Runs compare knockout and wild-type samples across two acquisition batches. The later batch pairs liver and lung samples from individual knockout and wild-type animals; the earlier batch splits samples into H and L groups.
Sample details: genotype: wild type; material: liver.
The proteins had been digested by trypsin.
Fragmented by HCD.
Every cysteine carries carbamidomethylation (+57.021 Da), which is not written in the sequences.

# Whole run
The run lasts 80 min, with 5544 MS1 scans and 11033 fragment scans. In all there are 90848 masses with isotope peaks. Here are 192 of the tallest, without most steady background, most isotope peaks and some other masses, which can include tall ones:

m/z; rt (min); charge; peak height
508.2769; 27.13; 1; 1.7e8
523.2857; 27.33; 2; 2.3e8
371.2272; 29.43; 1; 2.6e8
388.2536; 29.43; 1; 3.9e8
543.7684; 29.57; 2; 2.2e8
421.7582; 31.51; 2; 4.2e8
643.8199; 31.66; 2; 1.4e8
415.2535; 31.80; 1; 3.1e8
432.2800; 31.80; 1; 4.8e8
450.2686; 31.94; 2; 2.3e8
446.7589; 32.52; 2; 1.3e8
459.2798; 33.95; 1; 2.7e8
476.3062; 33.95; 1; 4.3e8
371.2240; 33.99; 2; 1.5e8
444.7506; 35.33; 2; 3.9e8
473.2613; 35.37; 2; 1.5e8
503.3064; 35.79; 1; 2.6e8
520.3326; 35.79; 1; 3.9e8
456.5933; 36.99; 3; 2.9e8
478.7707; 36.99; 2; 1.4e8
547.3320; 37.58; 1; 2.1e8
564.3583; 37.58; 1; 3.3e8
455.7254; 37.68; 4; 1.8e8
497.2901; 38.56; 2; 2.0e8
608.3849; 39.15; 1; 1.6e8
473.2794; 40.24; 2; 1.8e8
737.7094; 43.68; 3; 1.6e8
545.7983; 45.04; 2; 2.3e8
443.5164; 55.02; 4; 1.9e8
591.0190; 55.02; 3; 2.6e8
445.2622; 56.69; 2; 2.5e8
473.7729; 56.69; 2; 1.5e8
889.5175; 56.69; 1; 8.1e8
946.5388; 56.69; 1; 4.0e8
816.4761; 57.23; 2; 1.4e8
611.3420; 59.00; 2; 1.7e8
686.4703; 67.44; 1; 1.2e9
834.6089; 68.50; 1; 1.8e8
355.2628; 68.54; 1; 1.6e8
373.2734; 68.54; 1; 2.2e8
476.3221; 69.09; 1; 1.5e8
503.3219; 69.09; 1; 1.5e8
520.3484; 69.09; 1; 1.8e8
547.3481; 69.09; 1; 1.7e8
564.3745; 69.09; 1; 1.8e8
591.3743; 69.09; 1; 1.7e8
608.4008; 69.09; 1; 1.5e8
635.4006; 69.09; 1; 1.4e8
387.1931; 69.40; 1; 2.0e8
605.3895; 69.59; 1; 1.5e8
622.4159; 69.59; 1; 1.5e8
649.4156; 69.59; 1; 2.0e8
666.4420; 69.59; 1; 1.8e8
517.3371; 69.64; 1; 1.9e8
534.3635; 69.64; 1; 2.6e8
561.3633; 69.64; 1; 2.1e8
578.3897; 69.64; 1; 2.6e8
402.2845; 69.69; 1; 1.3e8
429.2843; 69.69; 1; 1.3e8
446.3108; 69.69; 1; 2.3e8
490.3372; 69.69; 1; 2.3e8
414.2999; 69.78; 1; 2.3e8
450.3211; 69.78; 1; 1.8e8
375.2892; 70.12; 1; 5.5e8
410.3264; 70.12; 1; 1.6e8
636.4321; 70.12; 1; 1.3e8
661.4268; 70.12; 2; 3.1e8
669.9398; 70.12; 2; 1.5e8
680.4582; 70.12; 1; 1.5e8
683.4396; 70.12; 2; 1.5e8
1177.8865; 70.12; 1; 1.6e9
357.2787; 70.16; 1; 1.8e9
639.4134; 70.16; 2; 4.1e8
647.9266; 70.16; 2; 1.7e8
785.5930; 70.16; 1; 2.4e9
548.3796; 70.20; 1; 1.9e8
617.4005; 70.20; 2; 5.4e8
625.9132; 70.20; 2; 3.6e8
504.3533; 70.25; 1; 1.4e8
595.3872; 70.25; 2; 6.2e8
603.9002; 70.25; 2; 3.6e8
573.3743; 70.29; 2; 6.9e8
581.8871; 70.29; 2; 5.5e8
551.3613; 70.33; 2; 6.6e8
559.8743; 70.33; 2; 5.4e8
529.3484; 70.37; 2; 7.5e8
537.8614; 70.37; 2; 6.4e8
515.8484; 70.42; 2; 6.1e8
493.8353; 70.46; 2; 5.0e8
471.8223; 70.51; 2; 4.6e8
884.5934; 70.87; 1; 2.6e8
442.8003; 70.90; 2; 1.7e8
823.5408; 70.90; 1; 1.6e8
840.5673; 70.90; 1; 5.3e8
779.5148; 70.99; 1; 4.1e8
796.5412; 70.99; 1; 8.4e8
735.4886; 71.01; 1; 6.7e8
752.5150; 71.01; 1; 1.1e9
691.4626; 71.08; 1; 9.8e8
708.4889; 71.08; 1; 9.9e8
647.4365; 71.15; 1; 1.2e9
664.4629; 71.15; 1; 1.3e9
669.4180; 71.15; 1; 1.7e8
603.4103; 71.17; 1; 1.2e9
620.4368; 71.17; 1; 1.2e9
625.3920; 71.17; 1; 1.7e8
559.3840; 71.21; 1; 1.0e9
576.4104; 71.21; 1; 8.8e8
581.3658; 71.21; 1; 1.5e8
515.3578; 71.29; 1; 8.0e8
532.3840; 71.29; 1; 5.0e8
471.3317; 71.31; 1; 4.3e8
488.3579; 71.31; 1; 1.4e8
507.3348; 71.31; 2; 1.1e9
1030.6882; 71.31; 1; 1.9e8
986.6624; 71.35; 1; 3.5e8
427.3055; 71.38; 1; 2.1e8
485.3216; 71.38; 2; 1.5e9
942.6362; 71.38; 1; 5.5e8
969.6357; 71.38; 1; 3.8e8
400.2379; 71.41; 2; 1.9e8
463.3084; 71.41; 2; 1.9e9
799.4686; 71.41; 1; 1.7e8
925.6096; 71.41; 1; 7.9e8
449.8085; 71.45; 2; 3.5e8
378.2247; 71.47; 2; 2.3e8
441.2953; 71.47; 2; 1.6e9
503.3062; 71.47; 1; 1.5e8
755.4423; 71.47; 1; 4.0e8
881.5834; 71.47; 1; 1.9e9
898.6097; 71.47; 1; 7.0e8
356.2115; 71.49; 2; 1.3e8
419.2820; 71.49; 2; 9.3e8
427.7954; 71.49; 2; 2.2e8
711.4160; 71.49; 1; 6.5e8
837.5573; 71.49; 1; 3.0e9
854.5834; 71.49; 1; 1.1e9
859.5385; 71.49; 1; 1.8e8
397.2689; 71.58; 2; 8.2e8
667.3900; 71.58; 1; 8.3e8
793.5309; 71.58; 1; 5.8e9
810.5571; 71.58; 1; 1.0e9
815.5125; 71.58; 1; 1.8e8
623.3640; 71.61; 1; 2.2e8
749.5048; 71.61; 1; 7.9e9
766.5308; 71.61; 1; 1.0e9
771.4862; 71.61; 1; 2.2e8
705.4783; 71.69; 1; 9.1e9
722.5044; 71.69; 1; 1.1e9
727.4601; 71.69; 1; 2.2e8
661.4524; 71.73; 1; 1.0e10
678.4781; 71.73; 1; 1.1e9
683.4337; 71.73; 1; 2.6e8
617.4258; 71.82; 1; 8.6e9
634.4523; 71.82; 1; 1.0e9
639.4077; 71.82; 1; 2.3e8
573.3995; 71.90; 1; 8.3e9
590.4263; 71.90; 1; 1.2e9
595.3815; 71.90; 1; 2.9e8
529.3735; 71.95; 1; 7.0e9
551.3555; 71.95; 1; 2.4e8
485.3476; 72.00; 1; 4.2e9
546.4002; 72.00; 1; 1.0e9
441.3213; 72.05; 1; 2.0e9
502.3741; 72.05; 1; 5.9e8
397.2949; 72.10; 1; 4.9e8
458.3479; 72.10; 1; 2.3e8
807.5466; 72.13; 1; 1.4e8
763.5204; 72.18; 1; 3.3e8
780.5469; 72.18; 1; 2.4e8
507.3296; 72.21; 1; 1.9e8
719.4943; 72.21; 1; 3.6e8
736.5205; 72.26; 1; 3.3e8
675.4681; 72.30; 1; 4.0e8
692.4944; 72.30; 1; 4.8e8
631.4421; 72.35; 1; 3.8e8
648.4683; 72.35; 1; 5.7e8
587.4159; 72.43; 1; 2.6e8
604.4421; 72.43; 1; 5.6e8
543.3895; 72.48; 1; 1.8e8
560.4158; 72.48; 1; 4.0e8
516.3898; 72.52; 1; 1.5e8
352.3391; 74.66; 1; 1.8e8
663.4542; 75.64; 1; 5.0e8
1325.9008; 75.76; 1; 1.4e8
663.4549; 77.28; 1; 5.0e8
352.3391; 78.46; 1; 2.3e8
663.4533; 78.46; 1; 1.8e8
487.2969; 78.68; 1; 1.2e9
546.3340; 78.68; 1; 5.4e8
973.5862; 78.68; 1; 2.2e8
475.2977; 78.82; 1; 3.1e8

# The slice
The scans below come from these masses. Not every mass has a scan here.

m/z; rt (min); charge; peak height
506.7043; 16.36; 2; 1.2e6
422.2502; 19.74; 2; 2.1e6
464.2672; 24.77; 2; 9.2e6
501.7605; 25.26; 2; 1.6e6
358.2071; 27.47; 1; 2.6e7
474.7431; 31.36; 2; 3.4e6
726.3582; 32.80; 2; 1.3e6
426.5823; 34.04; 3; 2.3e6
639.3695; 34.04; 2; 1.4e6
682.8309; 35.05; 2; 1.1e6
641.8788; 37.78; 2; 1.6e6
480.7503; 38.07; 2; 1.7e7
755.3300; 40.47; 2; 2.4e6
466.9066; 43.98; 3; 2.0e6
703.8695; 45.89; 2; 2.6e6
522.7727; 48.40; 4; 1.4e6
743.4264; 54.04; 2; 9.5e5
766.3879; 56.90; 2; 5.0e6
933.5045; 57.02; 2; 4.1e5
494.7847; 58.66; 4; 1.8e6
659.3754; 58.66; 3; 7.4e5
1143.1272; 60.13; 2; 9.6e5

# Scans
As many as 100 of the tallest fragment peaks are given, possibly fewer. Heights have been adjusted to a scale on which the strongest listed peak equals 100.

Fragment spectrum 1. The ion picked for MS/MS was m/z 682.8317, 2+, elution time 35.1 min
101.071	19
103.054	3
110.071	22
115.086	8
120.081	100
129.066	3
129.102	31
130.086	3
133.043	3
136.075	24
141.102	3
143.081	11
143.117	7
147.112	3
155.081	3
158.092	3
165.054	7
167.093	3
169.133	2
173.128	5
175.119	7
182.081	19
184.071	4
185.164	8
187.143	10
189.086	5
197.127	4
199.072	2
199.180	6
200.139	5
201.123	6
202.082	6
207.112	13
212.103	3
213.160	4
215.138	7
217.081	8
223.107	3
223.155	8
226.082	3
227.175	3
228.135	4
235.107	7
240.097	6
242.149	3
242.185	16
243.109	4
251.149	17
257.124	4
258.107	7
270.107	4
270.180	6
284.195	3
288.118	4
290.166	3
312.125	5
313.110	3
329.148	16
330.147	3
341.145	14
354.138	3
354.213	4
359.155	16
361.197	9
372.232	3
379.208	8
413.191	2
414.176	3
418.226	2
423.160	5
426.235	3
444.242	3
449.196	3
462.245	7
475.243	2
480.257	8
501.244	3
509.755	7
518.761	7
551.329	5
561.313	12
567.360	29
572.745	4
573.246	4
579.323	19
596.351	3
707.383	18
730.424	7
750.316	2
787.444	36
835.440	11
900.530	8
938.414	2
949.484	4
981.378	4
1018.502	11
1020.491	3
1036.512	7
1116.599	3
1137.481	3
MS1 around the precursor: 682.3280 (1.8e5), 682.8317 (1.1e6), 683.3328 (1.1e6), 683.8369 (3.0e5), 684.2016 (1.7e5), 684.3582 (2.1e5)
Matched peaks: 182.08 [y1]; 329.15 [y2]; 251.15 [b2]; 379.21 [b3]; 480.26 [b4]; 579.32 [b5]; 290.17 [b5^2+]; 707.38 [b6]; 835.44 [b7]; 418.23 [b7^2+]; 949.48 [b8]; 475.24 [b8^2+]; 1036.51 [b9]; 518.76 [b9^2+]; 361.20 [b3-H2O]; 462.25 [b4-H2O]; 561.31 [b5-H2O]; 1018.50 [b9-H2O]; 509.76 [b9-H2O^2+]; 223.16 [a2]; 551.33 [a5]; 173.13 [TV-CO internal]; 184.07 [NS-H2O internal]; 200.14 [VQ-CO internal]; 201.12 [TV internal]; 202.08 [NS internal]; 207.11 [SF-CO internal]; 228.14 [VQ internal]; 235.11 [SF internal]; 242.15 [LQ internal]; 243.11 [QN internal]; 257.12 [QQ internal]; 101.07 [Imm-Q]; 110.07 [Imm-H]; 120.08 [Imm-F]; 136.08 [Imm-Y]
Assignment: HLQTVQQNSFY (0.99)

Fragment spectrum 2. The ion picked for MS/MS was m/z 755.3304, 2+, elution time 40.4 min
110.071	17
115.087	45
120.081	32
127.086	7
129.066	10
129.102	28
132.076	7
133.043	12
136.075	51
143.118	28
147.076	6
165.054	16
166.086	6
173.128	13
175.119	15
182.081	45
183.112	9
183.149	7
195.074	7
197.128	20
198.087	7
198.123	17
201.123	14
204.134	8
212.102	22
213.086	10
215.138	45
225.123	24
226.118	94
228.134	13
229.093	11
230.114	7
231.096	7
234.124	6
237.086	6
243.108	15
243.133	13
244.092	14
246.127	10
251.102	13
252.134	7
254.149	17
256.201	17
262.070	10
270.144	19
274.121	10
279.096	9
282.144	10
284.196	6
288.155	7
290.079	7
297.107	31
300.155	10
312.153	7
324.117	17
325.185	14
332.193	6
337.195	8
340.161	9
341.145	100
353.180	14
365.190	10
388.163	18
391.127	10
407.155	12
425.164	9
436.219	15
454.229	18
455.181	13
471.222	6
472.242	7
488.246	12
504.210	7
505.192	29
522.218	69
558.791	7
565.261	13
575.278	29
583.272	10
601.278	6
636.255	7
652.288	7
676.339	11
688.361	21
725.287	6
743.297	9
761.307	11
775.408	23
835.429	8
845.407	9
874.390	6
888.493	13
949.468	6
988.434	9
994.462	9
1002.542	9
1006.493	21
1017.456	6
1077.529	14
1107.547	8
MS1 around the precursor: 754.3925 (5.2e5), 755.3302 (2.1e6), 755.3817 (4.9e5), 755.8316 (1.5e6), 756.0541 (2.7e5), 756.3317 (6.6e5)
Matched peaks: 182.08 [y1]; 297.11 [y2]; 425.16 [y3]; 522.22 [y4]; 636.26 [y5]; 243.13 [b2]; 300.16 [b3]; 472.24 [b5]; 601.28 [b6]; 761.31 [b7]; 874.39 [b8]; 988.43 [b9]; 279.10 [y2-H2O]; 407.16 [y3-H2O]; 504.21 [y4-H2O]; 505.19 [y4-NH3]; 225.12 [b2-H2O]; 282.14 [b3-H2O]; 353.18 [b4-H2O]; 454.23 [b5-H2O]; 583.27 [b6-H2O]; 743.30 [b7-H2O]; 215.14 [a2]; 212.10 [GAT-H2O internal]; 230.11 [GAT internal]; 325.19 [INP internal]; 340.16 [NPQ internal]; 341.15 [PQD internal]; 388.16 [CIN internal]; 391.13 [TEC internal]; 133.04 [Imm-C(cam)]; 136.08 [Imm-Y]
Assignment: ELGATECINPQDY (0.99)

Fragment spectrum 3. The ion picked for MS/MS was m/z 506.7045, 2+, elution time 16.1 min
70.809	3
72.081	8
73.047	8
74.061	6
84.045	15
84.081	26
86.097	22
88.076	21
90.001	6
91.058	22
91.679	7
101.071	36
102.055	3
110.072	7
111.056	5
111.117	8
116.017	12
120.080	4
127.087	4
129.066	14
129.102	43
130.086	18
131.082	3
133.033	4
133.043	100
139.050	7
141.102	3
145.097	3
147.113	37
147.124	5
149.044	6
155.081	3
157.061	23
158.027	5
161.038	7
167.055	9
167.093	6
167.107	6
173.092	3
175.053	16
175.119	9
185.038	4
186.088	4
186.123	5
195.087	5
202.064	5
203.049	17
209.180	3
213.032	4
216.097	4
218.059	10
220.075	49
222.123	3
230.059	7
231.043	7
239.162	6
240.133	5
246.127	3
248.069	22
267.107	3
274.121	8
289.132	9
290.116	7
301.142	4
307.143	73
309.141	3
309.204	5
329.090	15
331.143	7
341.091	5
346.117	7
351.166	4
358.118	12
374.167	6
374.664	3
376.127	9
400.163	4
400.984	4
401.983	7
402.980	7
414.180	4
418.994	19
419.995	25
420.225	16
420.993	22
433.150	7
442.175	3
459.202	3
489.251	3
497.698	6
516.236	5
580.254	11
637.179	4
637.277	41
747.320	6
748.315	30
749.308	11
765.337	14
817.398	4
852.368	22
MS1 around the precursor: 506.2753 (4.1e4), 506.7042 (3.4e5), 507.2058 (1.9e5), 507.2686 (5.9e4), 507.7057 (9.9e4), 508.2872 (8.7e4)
Matched peaks: 147.11 [y1]; 307.14 [y2]; 420.23 [y3]; 580.25 [y4]; 637.28 [y5]; 765.34 [y6]; 852.37 [y7]; 248.07 [b2]; 376.13 [b3]; 433.15 [b4]; 129.10 [y1-H2O]; 130.09 [y1-NH3]; 289.13 [y2-H2O]; 290.12 [y2-NH3]; 748.32 [y6-NH3]; 230.06 [b2-H2O]; 358.12 [b3-H2O]; 133.04 [a1]; 220.08 [a2]; 497.70 [parent-H2O^2+]; 186.09 [QG internal]; 216.10 [SQ internal]; 218.06 [GC internal]; 246.13 [CI-CO internal]; 274.12 [CI internal]; 331.14 [GCI internal]; 346.12 [QGC internal]; 459.20 [QGCI internal]; 84.05 [Imm-Q-NH3]; 84.08 [Imm-K-NH3]; 86.10 [Imm-L/I]; 101.07 [Imm-Q]
Assignment: CSQGCICK (0.99)

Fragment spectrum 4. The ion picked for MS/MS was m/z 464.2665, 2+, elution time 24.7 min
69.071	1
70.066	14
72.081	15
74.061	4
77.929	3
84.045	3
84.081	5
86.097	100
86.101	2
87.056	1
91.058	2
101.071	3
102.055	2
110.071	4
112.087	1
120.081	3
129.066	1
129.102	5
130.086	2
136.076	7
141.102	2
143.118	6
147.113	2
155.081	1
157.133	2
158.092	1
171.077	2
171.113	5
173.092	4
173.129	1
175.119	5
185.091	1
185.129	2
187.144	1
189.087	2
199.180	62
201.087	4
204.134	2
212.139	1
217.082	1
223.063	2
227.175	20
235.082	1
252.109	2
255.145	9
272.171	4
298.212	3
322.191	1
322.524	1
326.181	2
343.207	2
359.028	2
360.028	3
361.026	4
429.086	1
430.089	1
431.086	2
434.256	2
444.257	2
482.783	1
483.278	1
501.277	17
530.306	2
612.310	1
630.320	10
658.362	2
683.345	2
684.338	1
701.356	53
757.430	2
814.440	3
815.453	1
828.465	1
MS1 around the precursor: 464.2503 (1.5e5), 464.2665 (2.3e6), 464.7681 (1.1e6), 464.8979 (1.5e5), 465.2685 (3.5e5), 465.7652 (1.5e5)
Matched peaks: 175.12 [y1]; 272.17 [y2]; 343.21 [y3]; 444.26 [y4]; 501.28 [y5]; 630.32 [y6]; 701.36 [y7]; 814.44 [y8]; 227.18 [b2]; 298.21 [b3]; 158.09 [y1-NH3]; 255.15 [y2-NH3]; 326.18 [y3-NH3]; 612.31 [y6-H2O]; 683.35 [y7-H2O]; 199.18 [a2]; 155.08 [TA-H2O internal]; 157.13 [IA-CO internal]; 173.09 [TA internal]; 185.13 [IA internal]; 201.09 [AE internal]; 70.07 [Imm-P]; 74.06 [Imm-T]; 84.05 [Imm-E-H2O]; 86.10 [Imm-L/I]; 102.06 [Imm-E]; 112.09 [Imm-R-NH3]
Assignment: LIAEGTAPR (0.99)

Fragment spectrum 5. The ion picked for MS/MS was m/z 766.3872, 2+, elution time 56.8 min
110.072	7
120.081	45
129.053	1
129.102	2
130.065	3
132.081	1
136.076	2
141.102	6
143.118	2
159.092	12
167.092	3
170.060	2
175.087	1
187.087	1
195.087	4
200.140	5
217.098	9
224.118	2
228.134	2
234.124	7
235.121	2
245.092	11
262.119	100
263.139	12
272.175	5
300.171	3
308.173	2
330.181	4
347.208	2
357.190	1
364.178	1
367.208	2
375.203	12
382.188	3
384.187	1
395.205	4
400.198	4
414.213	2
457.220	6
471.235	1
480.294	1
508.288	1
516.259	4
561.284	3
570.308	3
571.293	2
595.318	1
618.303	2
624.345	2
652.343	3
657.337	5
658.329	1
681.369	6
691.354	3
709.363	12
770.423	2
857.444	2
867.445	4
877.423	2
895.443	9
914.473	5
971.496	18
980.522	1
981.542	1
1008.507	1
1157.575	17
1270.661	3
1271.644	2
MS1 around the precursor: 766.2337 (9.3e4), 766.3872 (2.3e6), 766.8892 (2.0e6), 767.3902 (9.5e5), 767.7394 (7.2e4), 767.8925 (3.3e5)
Matched peaks: 263.14 [y2]; 400.20 [y3]; 457.22 [y4]; 570.31 [y5]; 657.34 [y6]; 770.42 [y7]; 914.47 [y9]; 971.50 [y10]; 1157.58 [y11]; 1270.66 [y12]; 262.12 [b2]; 375.20 [b3]; 561.28 [b4]; 618.30 [b5]; 382.19 [y3-H2O]; 245.09 [b2-NH3]; 357.19 [b3-H2O]; 234.12 [a2]; 347.21 [a3]; 167.09 [GH-CO internal]; 195.09 [GH internal]; 200.14 [NI-CO internal]; 228.13 [NI internal]; 235.12 [HP internal]; 272.18 [IW-CO internal]; 300.17 [IW internal]; 308.17 [LGH internal]; 395.21 [SLGH internal]; 414.21 [NIW internal]; 471.24 [NIWG internal]; 110.07 [Imm-H]; 120.08 [Imm-F]; 159.09 [Imm-W]
Assignment: FNIWGGSLSLGHPF (0.99)

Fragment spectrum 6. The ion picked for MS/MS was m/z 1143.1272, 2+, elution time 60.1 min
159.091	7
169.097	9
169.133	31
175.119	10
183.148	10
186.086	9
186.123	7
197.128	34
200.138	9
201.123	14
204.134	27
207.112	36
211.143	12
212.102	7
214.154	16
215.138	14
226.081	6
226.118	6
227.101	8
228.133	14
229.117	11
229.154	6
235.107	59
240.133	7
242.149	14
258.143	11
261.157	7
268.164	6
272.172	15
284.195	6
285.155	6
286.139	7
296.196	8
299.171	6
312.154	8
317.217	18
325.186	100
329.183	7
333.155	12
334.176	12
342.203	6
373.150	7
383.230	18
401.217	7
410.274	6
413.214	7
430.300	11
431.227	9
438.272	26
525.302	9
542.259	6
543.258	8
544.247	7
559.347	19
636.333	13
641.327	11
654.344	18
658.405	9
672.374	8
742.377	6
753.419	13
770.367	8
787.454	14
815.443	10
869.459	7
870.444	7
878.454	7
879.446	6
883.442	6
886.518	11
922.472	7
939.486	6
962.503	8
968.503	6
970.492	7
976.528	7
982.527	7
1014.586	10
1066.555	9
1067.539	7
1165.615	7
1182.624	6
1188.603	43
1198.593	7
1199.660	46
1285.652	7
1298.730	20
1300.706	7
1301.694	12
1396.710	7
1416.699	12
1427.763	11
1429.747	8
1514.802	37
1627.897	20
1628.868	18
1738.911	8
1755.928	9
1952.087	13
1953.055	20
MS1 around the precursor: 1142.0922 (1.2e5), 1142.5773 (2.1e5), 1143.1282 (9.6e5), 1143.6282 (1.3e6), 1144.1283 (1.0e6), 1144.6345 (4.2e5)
Matched peaks: 204.13 [y2]; 317.22 [y3]; 430.30 [y4]; 559.35 [y5]; 658.41 [y6]; 787.45 [y7]; 886.52 [y8]; 1014.59 [y9]; 1199.66 [y11]; 1298.73 [y12]; 1427.76 [y13]; 1514.80 [y14]; 1627.90 [y15]; 1755.93 [y16]; 1952.09 [y18]; 976.53 [y18^2+]; 235.11 [b2]; 334.18 [b3]; 431.23 [b4]; 186.12 [y2-H2O]; 1182.62 [y11-NH3]; 1738.91 [y16-NH3]; 869.46 [y16-H2O^2+]; 413.21 [b4-H2O]; 641.33 [b6-NH3]; 753.42 [b7-H2O]; 970.49 [b9-NH3]; 207.11 [a2]; 284.20 [LLG internal]; 285.16 [VGQ internal]; 286.14 [EVG internal]; 296.20 [VPV internal]; 325.19 [PVQ internal]; 329.18 [QLS internal]; 342.20 [VEL internal]; 438.27 [PVQL internal]; 525.30 [PVQLS internal]; 654.34 [PVQLSE internal]
Assignment: AYVPVQLSEVGQQVEVELLGK (0.99)

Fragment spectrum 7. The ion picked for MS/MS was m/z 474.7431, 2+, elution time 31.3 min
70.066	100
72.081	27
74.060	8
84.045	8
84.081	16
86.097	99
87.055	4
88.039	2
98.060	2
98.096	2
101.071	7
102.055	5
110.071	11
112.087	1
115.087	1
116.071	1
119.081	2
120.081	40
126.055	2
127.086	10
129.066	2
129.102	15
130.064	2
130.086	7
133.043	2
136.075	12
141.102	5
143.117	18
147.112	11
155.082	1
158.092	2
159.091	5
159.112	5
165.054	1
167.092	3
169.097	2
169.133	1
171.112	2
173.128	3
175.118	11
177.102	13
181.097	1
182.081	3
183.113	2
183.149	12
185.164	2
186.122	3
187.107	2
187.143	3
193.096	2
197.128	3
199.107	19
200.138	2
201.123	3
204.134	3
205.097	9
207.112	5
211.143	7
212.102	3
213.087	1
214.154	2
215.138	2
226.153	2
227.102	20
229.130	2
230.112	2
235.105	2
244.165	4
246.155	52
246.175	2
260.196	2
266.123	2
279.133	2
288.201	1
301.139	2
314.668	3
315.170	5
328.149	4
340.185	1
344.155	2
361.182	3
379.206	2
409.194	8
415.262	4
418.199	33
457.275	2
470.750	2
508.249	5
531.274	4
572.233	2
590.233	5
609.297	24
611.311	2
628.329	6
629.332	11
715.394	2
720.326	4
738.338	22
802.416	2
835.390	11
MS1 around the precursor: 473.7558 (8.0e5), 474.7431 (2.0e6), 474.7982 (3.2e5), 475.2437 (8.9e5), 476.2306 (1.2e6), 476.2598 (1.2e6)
Matched peaks: 175.12 [y1]; 246.16 [y2]; 361.18 [y3]; 508.25 [y4]; 609.30 [y5]; 738.34 [y6]; 835.39 [y7]; 418.20 [y7^2+]; 211.14 [b2]; 340.19 [b3]; 158.09 [y1-NH3]; 229.13 [y2-NH3]; 344.16 [y3-NH3]; 720.33 [y6-H2O]; 409.19 [y7-H2O^2+]; 183.15 [a2]; 199.11 [PE-CO internal]; 227.10 [PE internal]; 328.15 [PET internal]; 70.07 [Imm-P]; 74.06 [Imm-T]; 84.05 [Imm-E-H2O]; 86.10 [Imm-L/I]; 88.04 [Imm-D]; 102.06 [Imm-E]; 112.09 [Imm-R-NH3]; 120.08 [Imm-F]
Assignment: LPETFDAR (0.99)

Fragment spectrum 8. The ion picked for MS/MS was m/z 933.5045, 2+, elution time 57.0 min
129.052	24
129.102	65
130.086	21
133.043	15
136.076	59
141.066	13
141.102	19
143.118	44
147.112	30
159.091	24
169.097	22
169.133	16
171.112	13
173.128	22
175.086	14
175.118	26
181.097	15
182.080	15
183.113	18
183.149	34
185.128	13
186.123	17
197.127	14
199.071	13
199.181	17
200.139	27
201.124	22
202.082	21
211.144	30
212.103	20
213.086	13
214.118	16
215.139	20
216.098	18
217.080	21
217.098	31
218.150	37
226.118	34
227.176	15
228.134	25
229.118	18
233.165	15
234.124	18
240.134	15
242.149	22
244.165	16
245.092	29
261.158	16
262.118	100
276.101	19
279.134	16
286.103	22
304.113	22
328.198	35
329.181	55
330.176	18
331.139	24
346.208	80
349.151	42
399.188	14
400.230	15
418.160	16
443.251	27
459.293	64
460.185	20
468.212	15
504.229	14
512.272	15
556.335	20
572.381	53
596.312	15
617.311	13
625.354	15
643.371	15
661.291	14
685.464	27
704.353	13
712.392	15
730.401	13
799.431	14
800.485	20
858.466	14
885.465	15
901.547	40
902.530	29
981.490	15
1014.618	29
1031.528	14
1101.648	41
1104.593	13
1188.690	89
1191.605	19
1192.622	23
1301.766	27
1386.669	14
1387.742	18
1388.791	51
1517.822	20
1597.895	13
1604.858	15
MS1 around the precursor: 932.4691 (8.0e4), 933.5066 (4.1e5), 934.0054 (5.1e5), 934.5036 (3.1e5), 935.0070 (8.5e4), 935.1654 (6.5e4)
Matched peaks: 147.11 [y1]; 218.15 [y2]; 346.21 [y3]; 459.29 [y4]; 572.38 [y5]; 685.46 [y6]; 800.49 [y7]; 901.55 [y8]; 1014.62 [y9]; 1101.65 [y10]; 1188.69 [y11]; 1301.77 [y12]; 1388.79 [y13]; 1517.82 [y14]; 1604.86 [y15]; 262.12 [b2]; 349.15 [b3]; 129.10 [y1-H2O]; 130.09 [y1-NH3]; 200.14 [y2-H2O]; 201.12 [y2-NH3]; 328.20 [y3-H2O]; 329.18 [y3-NH3]; 245.09 [b2-NH3]; 331.14 [b3-H2O]; 460.19 [b4-H2O]; 661.29 [b6-NH3]; 234.12 [a2]; 286.10 [SES-H2O internal]; 304.11 [SES internal]; 443.25 [LTDI internal]
Assignment: FNSESLSSLTDILIQAK (0.90)

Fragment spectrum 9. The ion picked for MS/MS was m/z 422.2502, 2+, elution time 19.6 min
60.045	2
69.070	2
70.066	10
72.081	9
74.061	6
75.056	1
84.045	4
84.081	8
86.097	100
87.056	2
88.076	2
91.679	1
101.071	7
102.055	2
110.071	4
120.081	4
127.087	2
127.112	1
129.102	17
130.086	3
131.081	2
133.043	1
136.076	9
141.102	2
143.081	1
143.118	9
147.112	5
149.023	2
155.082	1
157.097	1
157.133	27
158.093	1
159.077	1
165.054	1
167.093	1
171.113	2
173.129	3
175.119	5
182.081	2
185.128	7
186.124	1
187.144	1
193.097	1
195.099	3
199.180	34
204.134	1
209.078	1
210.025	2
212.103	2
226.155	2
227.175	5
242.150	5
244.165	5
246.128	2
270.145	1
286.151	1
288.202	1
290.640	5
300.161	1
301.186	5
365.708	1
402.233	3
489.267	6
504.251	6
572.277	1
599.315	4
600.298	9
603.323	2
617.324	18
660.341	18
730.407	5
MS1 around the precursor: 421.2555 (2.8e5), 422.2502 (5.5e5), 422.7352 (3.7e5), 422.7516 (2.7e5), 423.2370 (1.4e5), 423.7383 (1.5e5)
Matched peaks: 147.11 [y1]; 244.17 [y2]; 301.19 [y3]; 402.23 [y4]; 489.27 [y5]; 617.32 [y6]; 730.41 [y7]; 365.71 [y7^2+]; 227.18 [b2]; 129.10 [y1-H2O]; 130.09 [y1-NH3]; 226.16 [y2-H2O]; 599.32 [y6-H2O]; 600.30 [y6-NH3]; 300.16 [y6-H2O^2+]; 199.18 [a2]; 127.09 [GP-CO internal]; 131.08 [TG-CO internal]; 155.08 [GP internal]; 159.08 [TG internal]; 242.15 [IQ internal]; 60.05 [Imm-S]; 70.07 [Imm-P]; 74.06 [Imm-T]; 84.05 [Imm-Q-NH3]; 84.08 [Imm-K-NH3]; 86.10 [Imm-L/I]; 101.07 [Imm-Q]
Assignment: LIQSTGPK (0.99)

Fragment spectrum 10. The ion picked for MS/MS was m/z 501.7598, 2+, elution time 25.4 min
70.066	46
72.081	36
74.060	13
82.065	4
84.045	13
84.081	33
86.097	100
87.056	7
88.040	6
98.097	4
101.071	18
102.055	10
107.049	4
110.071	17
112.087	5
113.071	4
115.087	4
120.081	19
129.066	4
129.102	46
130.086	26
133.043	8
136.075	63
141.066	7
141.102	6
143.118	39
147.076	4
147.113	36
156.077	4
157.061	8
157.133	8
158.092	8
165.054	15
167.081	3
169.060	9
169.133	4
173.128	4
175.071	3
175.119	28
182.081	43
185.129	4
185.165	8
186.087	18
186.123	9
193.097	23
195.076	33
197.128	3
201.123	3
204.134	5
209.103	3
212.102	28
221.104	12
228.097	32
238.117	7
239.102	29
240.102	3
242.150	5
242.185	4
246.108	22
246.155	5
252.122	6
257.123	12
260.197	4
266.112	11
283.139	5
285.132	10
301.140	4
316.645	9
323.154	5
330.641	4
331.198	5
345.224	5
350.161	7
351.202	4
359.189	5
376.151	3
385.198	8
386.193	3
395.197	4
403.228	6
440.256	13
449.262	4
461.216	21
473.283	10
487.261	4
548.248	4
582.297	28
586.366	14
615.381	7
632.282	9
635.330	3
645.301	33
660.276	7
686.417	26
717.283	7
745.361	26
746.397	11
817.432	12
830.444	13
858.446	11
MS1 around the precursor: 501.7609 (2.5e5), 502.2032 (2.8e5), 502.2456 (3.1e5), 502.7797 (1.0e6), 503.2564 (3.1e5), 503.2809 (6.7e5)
Matched peaks: 175.12 [y1]; 246.16 [y2]; 345.22 [y3]; 473.28 [y4]; 586.37 [y5]; 746.40 [y6]; 817.43 [y7]; 186.09 [b2]; 257.12 [b3]; 169.06 [b2-NH3]; 158.09 [a2]; 72.08 [Imm-V]; 84.05 [Imm-Q-NH3]; 86.10 [Imm-L/I]; 87.06 [Imm-N]; 101.07 [Imm-Q]; 112.09 [Imm-R-NH3]; 133.04 [Imm-C(cam)]
Assignment: ANACLQVAR (0.90)

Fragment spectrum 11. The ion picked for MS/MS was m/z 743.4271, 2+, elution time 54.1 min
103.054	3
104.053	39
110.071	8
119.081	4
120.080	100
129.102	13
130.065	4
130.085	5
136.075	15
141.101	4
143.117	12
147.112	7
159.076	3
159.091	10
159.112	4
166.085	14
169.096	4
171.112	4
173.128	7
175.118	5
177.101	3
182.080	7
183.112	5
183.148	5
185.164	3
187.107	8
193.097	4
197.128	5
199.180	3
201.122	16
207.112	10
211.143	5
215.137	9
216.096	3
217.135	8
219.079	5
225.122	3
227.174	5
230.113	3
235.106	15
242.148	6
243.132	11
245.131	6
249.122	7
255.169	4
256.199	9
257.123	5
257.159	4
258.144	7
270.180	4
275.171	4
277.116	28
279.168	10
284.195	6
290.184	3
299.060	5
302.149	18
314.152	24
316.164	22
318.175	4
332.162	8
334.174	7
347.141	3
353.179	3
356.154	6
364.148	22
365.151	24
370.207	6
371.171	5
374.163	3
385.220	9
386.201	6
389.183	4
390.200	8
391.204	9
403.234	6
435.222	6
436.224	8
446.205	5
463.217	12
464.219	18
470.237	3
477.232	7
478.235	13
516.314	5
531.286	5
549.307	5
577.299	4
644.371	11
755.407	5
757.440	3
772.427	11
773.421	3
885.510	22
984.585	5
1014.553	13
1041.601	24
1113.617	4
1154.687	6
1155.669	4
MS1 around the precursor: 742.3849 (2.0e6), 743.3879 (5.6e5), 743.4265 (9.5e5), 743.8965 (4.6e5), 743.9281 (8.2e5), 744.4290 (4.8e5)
Matched peaks: 147.11 [y1]; 275.17 [y2]; 403.23 [y3]; 516.31 [y4]; 644.37 [y5]; 772.43 [y6]; 885.51 [y7]; 984.59 [y8]; 1041.60 [y9]; 1154.69 [y10]; 201.12 [b2]; 332.16 [b3]; 129.10 [y1-H2O]; 130.09 [y1-NH3]; 257.16 [y2-H2O]; 258.14 [y2-NH3]; 385.22 [y3-H2O]; 386.20 [y3-NH3]; 755.41 [y6-NH3]; 183.11 [b2-H2O]; 314.15 [b3-H2O]; 173.13 [a2]; 270.18 [LGV internal]; 370.21 [IQQ internal]; 389.18 [SMLG internal]; 104.05 [Imm-M]
Assignment: LSMLGVIQQLQQK (0.99)

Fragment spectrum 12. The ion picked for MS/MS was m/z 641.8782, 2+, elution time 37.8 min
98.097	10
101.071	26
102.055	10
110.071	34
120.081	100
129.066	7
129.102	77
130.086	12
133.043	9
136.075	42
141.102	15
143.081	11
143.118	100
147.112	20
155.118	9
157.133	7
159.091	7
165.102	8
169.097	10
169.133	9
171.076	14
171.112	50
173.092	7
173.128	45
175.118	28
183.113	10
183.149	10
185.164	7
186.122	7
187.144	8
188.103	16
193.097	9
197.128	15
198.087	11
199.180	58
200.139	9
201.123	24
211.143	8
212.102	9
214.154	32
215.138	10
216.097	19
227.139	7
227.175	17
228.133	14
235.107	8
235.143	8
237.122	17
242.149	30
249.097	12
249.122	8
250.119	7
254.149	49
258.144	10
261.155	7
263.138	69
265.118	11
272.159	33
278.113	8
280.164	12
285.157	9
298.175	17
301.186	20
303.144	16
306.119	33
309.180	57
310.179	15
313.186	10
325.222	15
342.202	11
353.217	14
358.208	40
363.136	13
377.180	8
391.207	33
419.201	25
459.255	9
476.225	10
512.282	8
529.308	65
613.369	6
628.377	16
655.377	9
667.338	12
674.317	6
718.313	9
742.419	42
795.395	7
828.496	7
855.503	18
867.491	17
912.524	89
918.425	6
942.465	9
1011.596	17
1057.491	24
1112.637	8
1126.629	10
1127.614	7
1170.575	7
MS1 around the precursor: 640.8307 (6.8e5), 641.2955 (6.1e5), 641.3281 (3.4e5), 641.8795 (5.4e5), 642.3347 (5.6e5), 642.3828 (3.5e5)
Matched peaks: 175.12 [y1]; 529.31 [y5]; 628.38 [y6]; 742.42 [y7]; 855.50 [y8]; 912.52 [y9]; 1011.60 [y10]; 1112.64 [y11]; 171.11 [b2]; 272.16 [b3]; 655.38 [b7]; 512.28 [y5-NH3]; 254.15 [b3-H2O]; 353.22 [b4-H2O]; 143.12 [a2]; 258.14 [TVG internal]; 285.16 [GLN internal]
Assignment: VATVGLNVPASVR (0.99)

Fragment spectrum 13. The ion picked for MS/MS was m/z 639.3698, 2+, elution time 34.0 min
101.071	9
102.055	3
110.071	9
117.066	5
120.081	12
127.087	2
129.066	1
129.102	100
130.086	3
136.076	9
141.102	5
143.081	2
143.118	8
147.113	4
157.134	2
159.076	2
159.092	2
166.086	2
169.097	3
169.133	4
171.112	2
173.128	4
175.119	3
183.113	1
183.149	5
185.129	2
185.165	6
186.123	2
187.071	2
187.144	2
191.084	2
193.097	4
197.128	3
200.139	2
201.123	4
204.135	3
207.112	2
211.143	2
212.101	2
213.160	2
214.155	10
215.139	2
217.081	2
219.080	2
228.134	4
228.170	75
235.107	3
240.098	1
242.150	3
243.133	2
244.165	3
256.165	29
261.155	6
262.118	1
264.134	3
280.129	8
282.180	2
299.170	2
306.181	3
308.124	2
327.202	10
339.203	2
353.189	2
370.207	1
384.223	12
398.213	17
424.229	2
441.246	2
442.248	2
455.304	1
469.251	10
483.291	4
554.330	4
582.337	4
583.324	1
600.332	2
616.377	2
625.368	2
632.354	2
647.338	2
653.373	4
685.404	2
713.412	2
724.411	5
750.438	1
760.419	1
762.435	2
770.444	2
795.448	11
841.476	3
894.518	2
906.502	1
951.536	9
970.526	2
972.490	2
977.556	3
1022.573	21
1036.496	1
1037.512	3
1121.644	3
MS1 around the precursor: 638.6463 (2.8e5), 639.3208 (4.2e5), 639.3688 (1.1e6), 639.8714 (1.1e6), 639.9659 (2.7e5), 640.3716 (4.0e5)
Matched peaks: 175.12 [y1]; 653.37 [y5]; 724.41 [y6]; 894.52 [y8]; 951.54 [y9]; 228.13 [b2]; 327.20 [b3]; 384.22 [b4]; 441.25 [b5]; 554.33 [b6]; 625.37 [b7]; 200.14 [a2]; 102.06 [Imm-E]; 110.07 [Imm-H]
Assignment: LNVGGLAHEVLR (0.90)

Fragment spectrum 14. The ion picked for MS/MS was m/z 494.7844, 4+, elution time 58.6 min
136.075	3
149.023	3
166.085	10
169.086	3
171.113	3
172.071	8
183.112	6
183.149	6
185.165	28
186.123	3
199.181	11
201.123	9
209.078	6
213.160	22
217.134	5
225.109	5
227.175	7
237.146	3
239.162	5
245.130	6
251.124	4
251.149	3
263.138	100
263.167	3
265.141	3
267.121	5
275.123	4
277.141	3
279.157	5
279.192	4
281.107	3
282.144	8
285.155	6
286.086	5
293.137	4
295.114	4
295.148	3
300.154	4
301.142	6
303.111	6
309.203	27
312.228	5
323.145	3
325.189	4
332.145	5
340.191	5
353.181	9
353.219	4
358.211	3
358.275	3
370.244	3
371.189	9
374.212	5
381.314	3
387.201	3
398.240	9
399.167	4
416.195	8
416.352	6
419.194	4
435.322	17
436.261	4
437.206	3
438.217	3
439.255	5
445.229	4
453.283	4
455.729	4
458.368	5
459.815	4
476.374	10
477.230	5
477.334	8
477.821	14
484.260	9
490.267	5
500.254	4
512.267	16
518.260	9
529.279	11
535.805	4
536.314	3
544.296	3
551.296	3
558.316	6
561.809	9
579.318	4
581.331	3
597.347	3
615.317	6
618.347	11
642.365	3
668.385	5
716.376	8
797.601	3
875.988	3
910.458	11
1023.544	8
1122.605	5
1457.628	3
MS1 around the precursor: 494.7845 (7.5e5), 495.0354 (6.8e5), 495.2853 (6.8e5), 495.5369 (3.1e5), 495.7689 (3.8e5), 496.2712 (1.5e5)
Matched peaks: 166.09 [y1]; 579.32 [y5]; 716.38 [y6]; 910.46 [y8]; 455.73 [y8^2+]; 1023.54 [y9]; 512.27 [y9^2+]; 1122.61 [y10]; 561.81 [y10^2+]; 618.35 [y11^2+]; 227.18 [b2]; 398.24 [b4]; 529.28 [b5]; 642.37 [b6]; 225.11 [y4-NH3^2+]; 199.18 [a2]; 370.24 [a4]
Assignment: LLGNMIVIVLGHHLGKDF (0.99)

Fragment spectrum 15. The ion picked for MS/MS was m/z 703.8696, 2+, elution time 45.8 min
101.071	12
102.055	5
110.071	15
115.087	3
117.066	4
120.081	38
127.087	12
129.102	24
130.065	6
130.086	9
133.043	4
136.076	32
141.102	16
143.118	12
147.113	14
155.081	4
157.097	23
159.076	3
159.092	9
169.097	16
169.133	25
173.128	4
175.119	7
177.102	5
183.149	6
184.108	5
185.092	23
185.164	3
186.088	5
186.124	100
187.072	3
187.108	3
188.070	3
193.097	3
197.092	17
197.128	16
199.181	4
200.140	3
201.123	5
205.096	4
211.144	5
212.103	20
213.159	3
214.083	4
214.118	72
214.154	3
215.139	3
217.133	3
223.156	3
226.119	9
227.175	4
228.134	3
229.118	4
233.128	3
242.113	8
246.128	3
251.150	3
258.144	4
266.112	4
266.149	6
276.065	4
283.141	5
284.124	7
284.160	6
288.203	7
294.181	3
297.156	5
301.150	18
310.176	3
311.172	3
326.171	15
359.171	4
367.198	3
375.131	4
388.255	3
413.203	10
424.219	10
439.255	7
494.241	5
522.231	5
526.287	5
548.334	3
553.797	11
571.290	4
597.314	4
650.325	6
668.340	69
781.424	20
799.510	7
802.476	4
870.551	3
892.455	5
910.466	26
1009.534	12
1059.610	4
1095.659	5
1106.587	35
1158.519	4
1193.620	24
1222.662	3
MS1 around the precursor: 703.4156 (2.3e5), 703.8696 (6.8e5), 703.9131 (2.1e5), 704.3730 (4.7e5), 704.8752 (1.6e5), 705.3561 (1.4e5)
Matched peaks: 147.11 [y1]; 310.18 [y2]; 367.20 [y3]; 424.22 [y4]; 571.29 [y5]; 668.34 [y6]; 781.42 [y7]; 910.47 [y8]; 1009.53 [y9]; 1106.59 [y10]; 553.80 [y10^2+]; 1193.62 [y11]; 597.31 [y11^2+]; 214.12 [b2]; 301.15 [b3]; 129.10 [y1-H2O]; 130.09 [y1-NH3]; 892.46 [y8-H2O]; 197.09 [b2-NH3]; 283.14 [b3-H2O]; 284.12 [b3-NH3]; 186.12 [a2]; 157.10 [SP-CO internal]; 169.10 [VS-H2O internal]; 169.13 [PV-CO internal]; 177.10 [FG-CO internal]; 183.15 [LP-CO internal]; 185.09 [SP internal]; 187.11 [VS internal]; 197.13 [PV internal]; 201.12 [VE-CO internal]; 205.10 [FG internal]; 211.14 [LP internal]; 229.12 [VE internal]; 266.15 [VSP-H2O internal]; 284.16 [VSP internal]; 326.17 [PVE internal]; 359.17 [PFGG internal]; 413.20 [SPVE internal]; 439.26 [PVEL internal]; 522.23 [PFGGY internal]; 102.06 [Imm-E]; 120.08 [Imm-F]; 136.08 [Imm-Y]
Assignment: NVSPVELPFGGYK (0.99)

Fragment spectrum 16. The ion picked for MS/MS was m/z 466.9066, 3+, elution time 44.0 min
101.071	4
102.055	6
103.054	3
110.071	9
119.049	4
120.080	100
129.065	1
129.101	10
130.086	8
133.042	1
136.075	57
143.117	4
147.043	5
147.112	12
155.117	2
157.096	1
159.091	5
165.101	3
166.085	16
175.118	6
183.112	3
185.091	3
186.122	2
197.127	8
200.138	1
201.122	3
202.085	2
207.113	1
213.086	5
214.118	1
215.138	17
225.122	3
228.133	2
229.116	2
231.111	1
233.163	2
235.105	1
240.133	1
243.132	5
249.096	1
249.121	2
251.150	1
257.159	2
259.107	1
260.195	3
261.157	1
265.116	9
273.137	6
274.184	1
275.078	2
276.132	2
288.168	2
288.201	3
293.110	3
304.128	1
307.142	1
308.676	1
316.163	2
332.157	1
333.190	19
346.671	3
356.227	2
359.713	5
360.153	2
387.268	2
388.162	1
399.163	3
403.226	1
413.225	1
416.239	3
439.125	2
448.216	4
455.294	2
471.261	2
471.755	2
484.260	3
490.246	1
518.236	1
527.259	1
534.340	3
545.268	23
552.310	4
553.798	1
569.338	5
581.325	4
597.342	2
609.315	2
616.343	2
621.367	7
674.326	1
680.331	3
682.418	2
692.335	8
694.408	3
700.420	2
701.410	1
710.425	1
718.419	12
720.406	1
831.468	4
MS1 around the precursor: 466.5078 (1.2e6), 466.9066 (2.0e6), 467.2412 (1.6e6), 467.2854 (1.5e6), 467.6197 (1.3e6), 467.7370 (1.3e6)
Matched peaks: 147.11 [y1]; 260.20 [y2]; 581.33 [y5]; 694.41 [y6]; 831.47 [y7]; 416.24 [y7^2+]; 553.80 [y9^2+]; 293.11 [b2]; 129.10 [y1-H2O]; 130.09 [y1-NH3]; 471.26 [y8-H2O^2+]; 471.76 [y8-NH3^2+]; 609.32 [y10-H2O^2+]; 265.12 [a2]; 183.11 [LS-H2O internal]; 201.12 [LS internal]; 207.11 [SF-CO internal]; 233.16 [FI-CO internal]; 235.11 [SF internal]; 251.15 [HL internal]; 261.16 [FI internal]; 276.13 [FQ internal]; 101.07 [Imm-Q]; 102.06 [Imm-E]; 110.07 [Imm-H]; 120.08 [Imm-F]; 136.08 [Imm-Y]
Assignment: YEFQHLSSFIK (0.75)

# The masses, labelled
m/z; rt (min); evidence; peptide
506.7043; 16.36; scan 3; CSQGCICK
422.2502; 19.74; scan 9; LIQSTGPK
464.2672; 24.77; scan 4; LIAEGTAPR
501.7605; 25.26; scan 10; ANACLQVAR
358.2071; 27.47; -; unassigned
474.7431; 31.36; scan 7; LPETFDAR
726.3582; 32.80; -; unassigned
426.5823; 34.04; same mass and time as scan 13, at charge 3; LNVGGLAHEVLR
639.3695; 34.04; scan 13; LNVGGLAHEVLR
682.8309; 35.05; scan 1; HLQTVQQNSFY
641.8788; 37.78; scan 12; VATVGLNVPASVR
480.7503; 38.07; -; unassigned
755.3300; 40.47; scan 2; ELGATECINPQDY
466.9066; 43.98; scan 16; YEFQHLSSFIK (uncertain)
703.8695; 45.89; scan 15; NVSPVELPFGGYK
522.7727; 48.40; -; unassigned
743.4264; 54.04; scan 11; LSMLGVIQQLQQK
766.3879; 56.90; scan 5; FNIWGGSLSLGHPF
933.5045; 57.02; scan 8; FNSESLSSLTDILIQAK
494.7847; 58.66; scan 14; LLGNMIVIVLGHHLGKDF
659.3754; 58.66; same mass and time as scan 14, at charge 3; LLGNMIVIVLGHHLGKDF
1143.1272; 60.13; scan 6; AYVPVQLSEVGQQVEVELLGK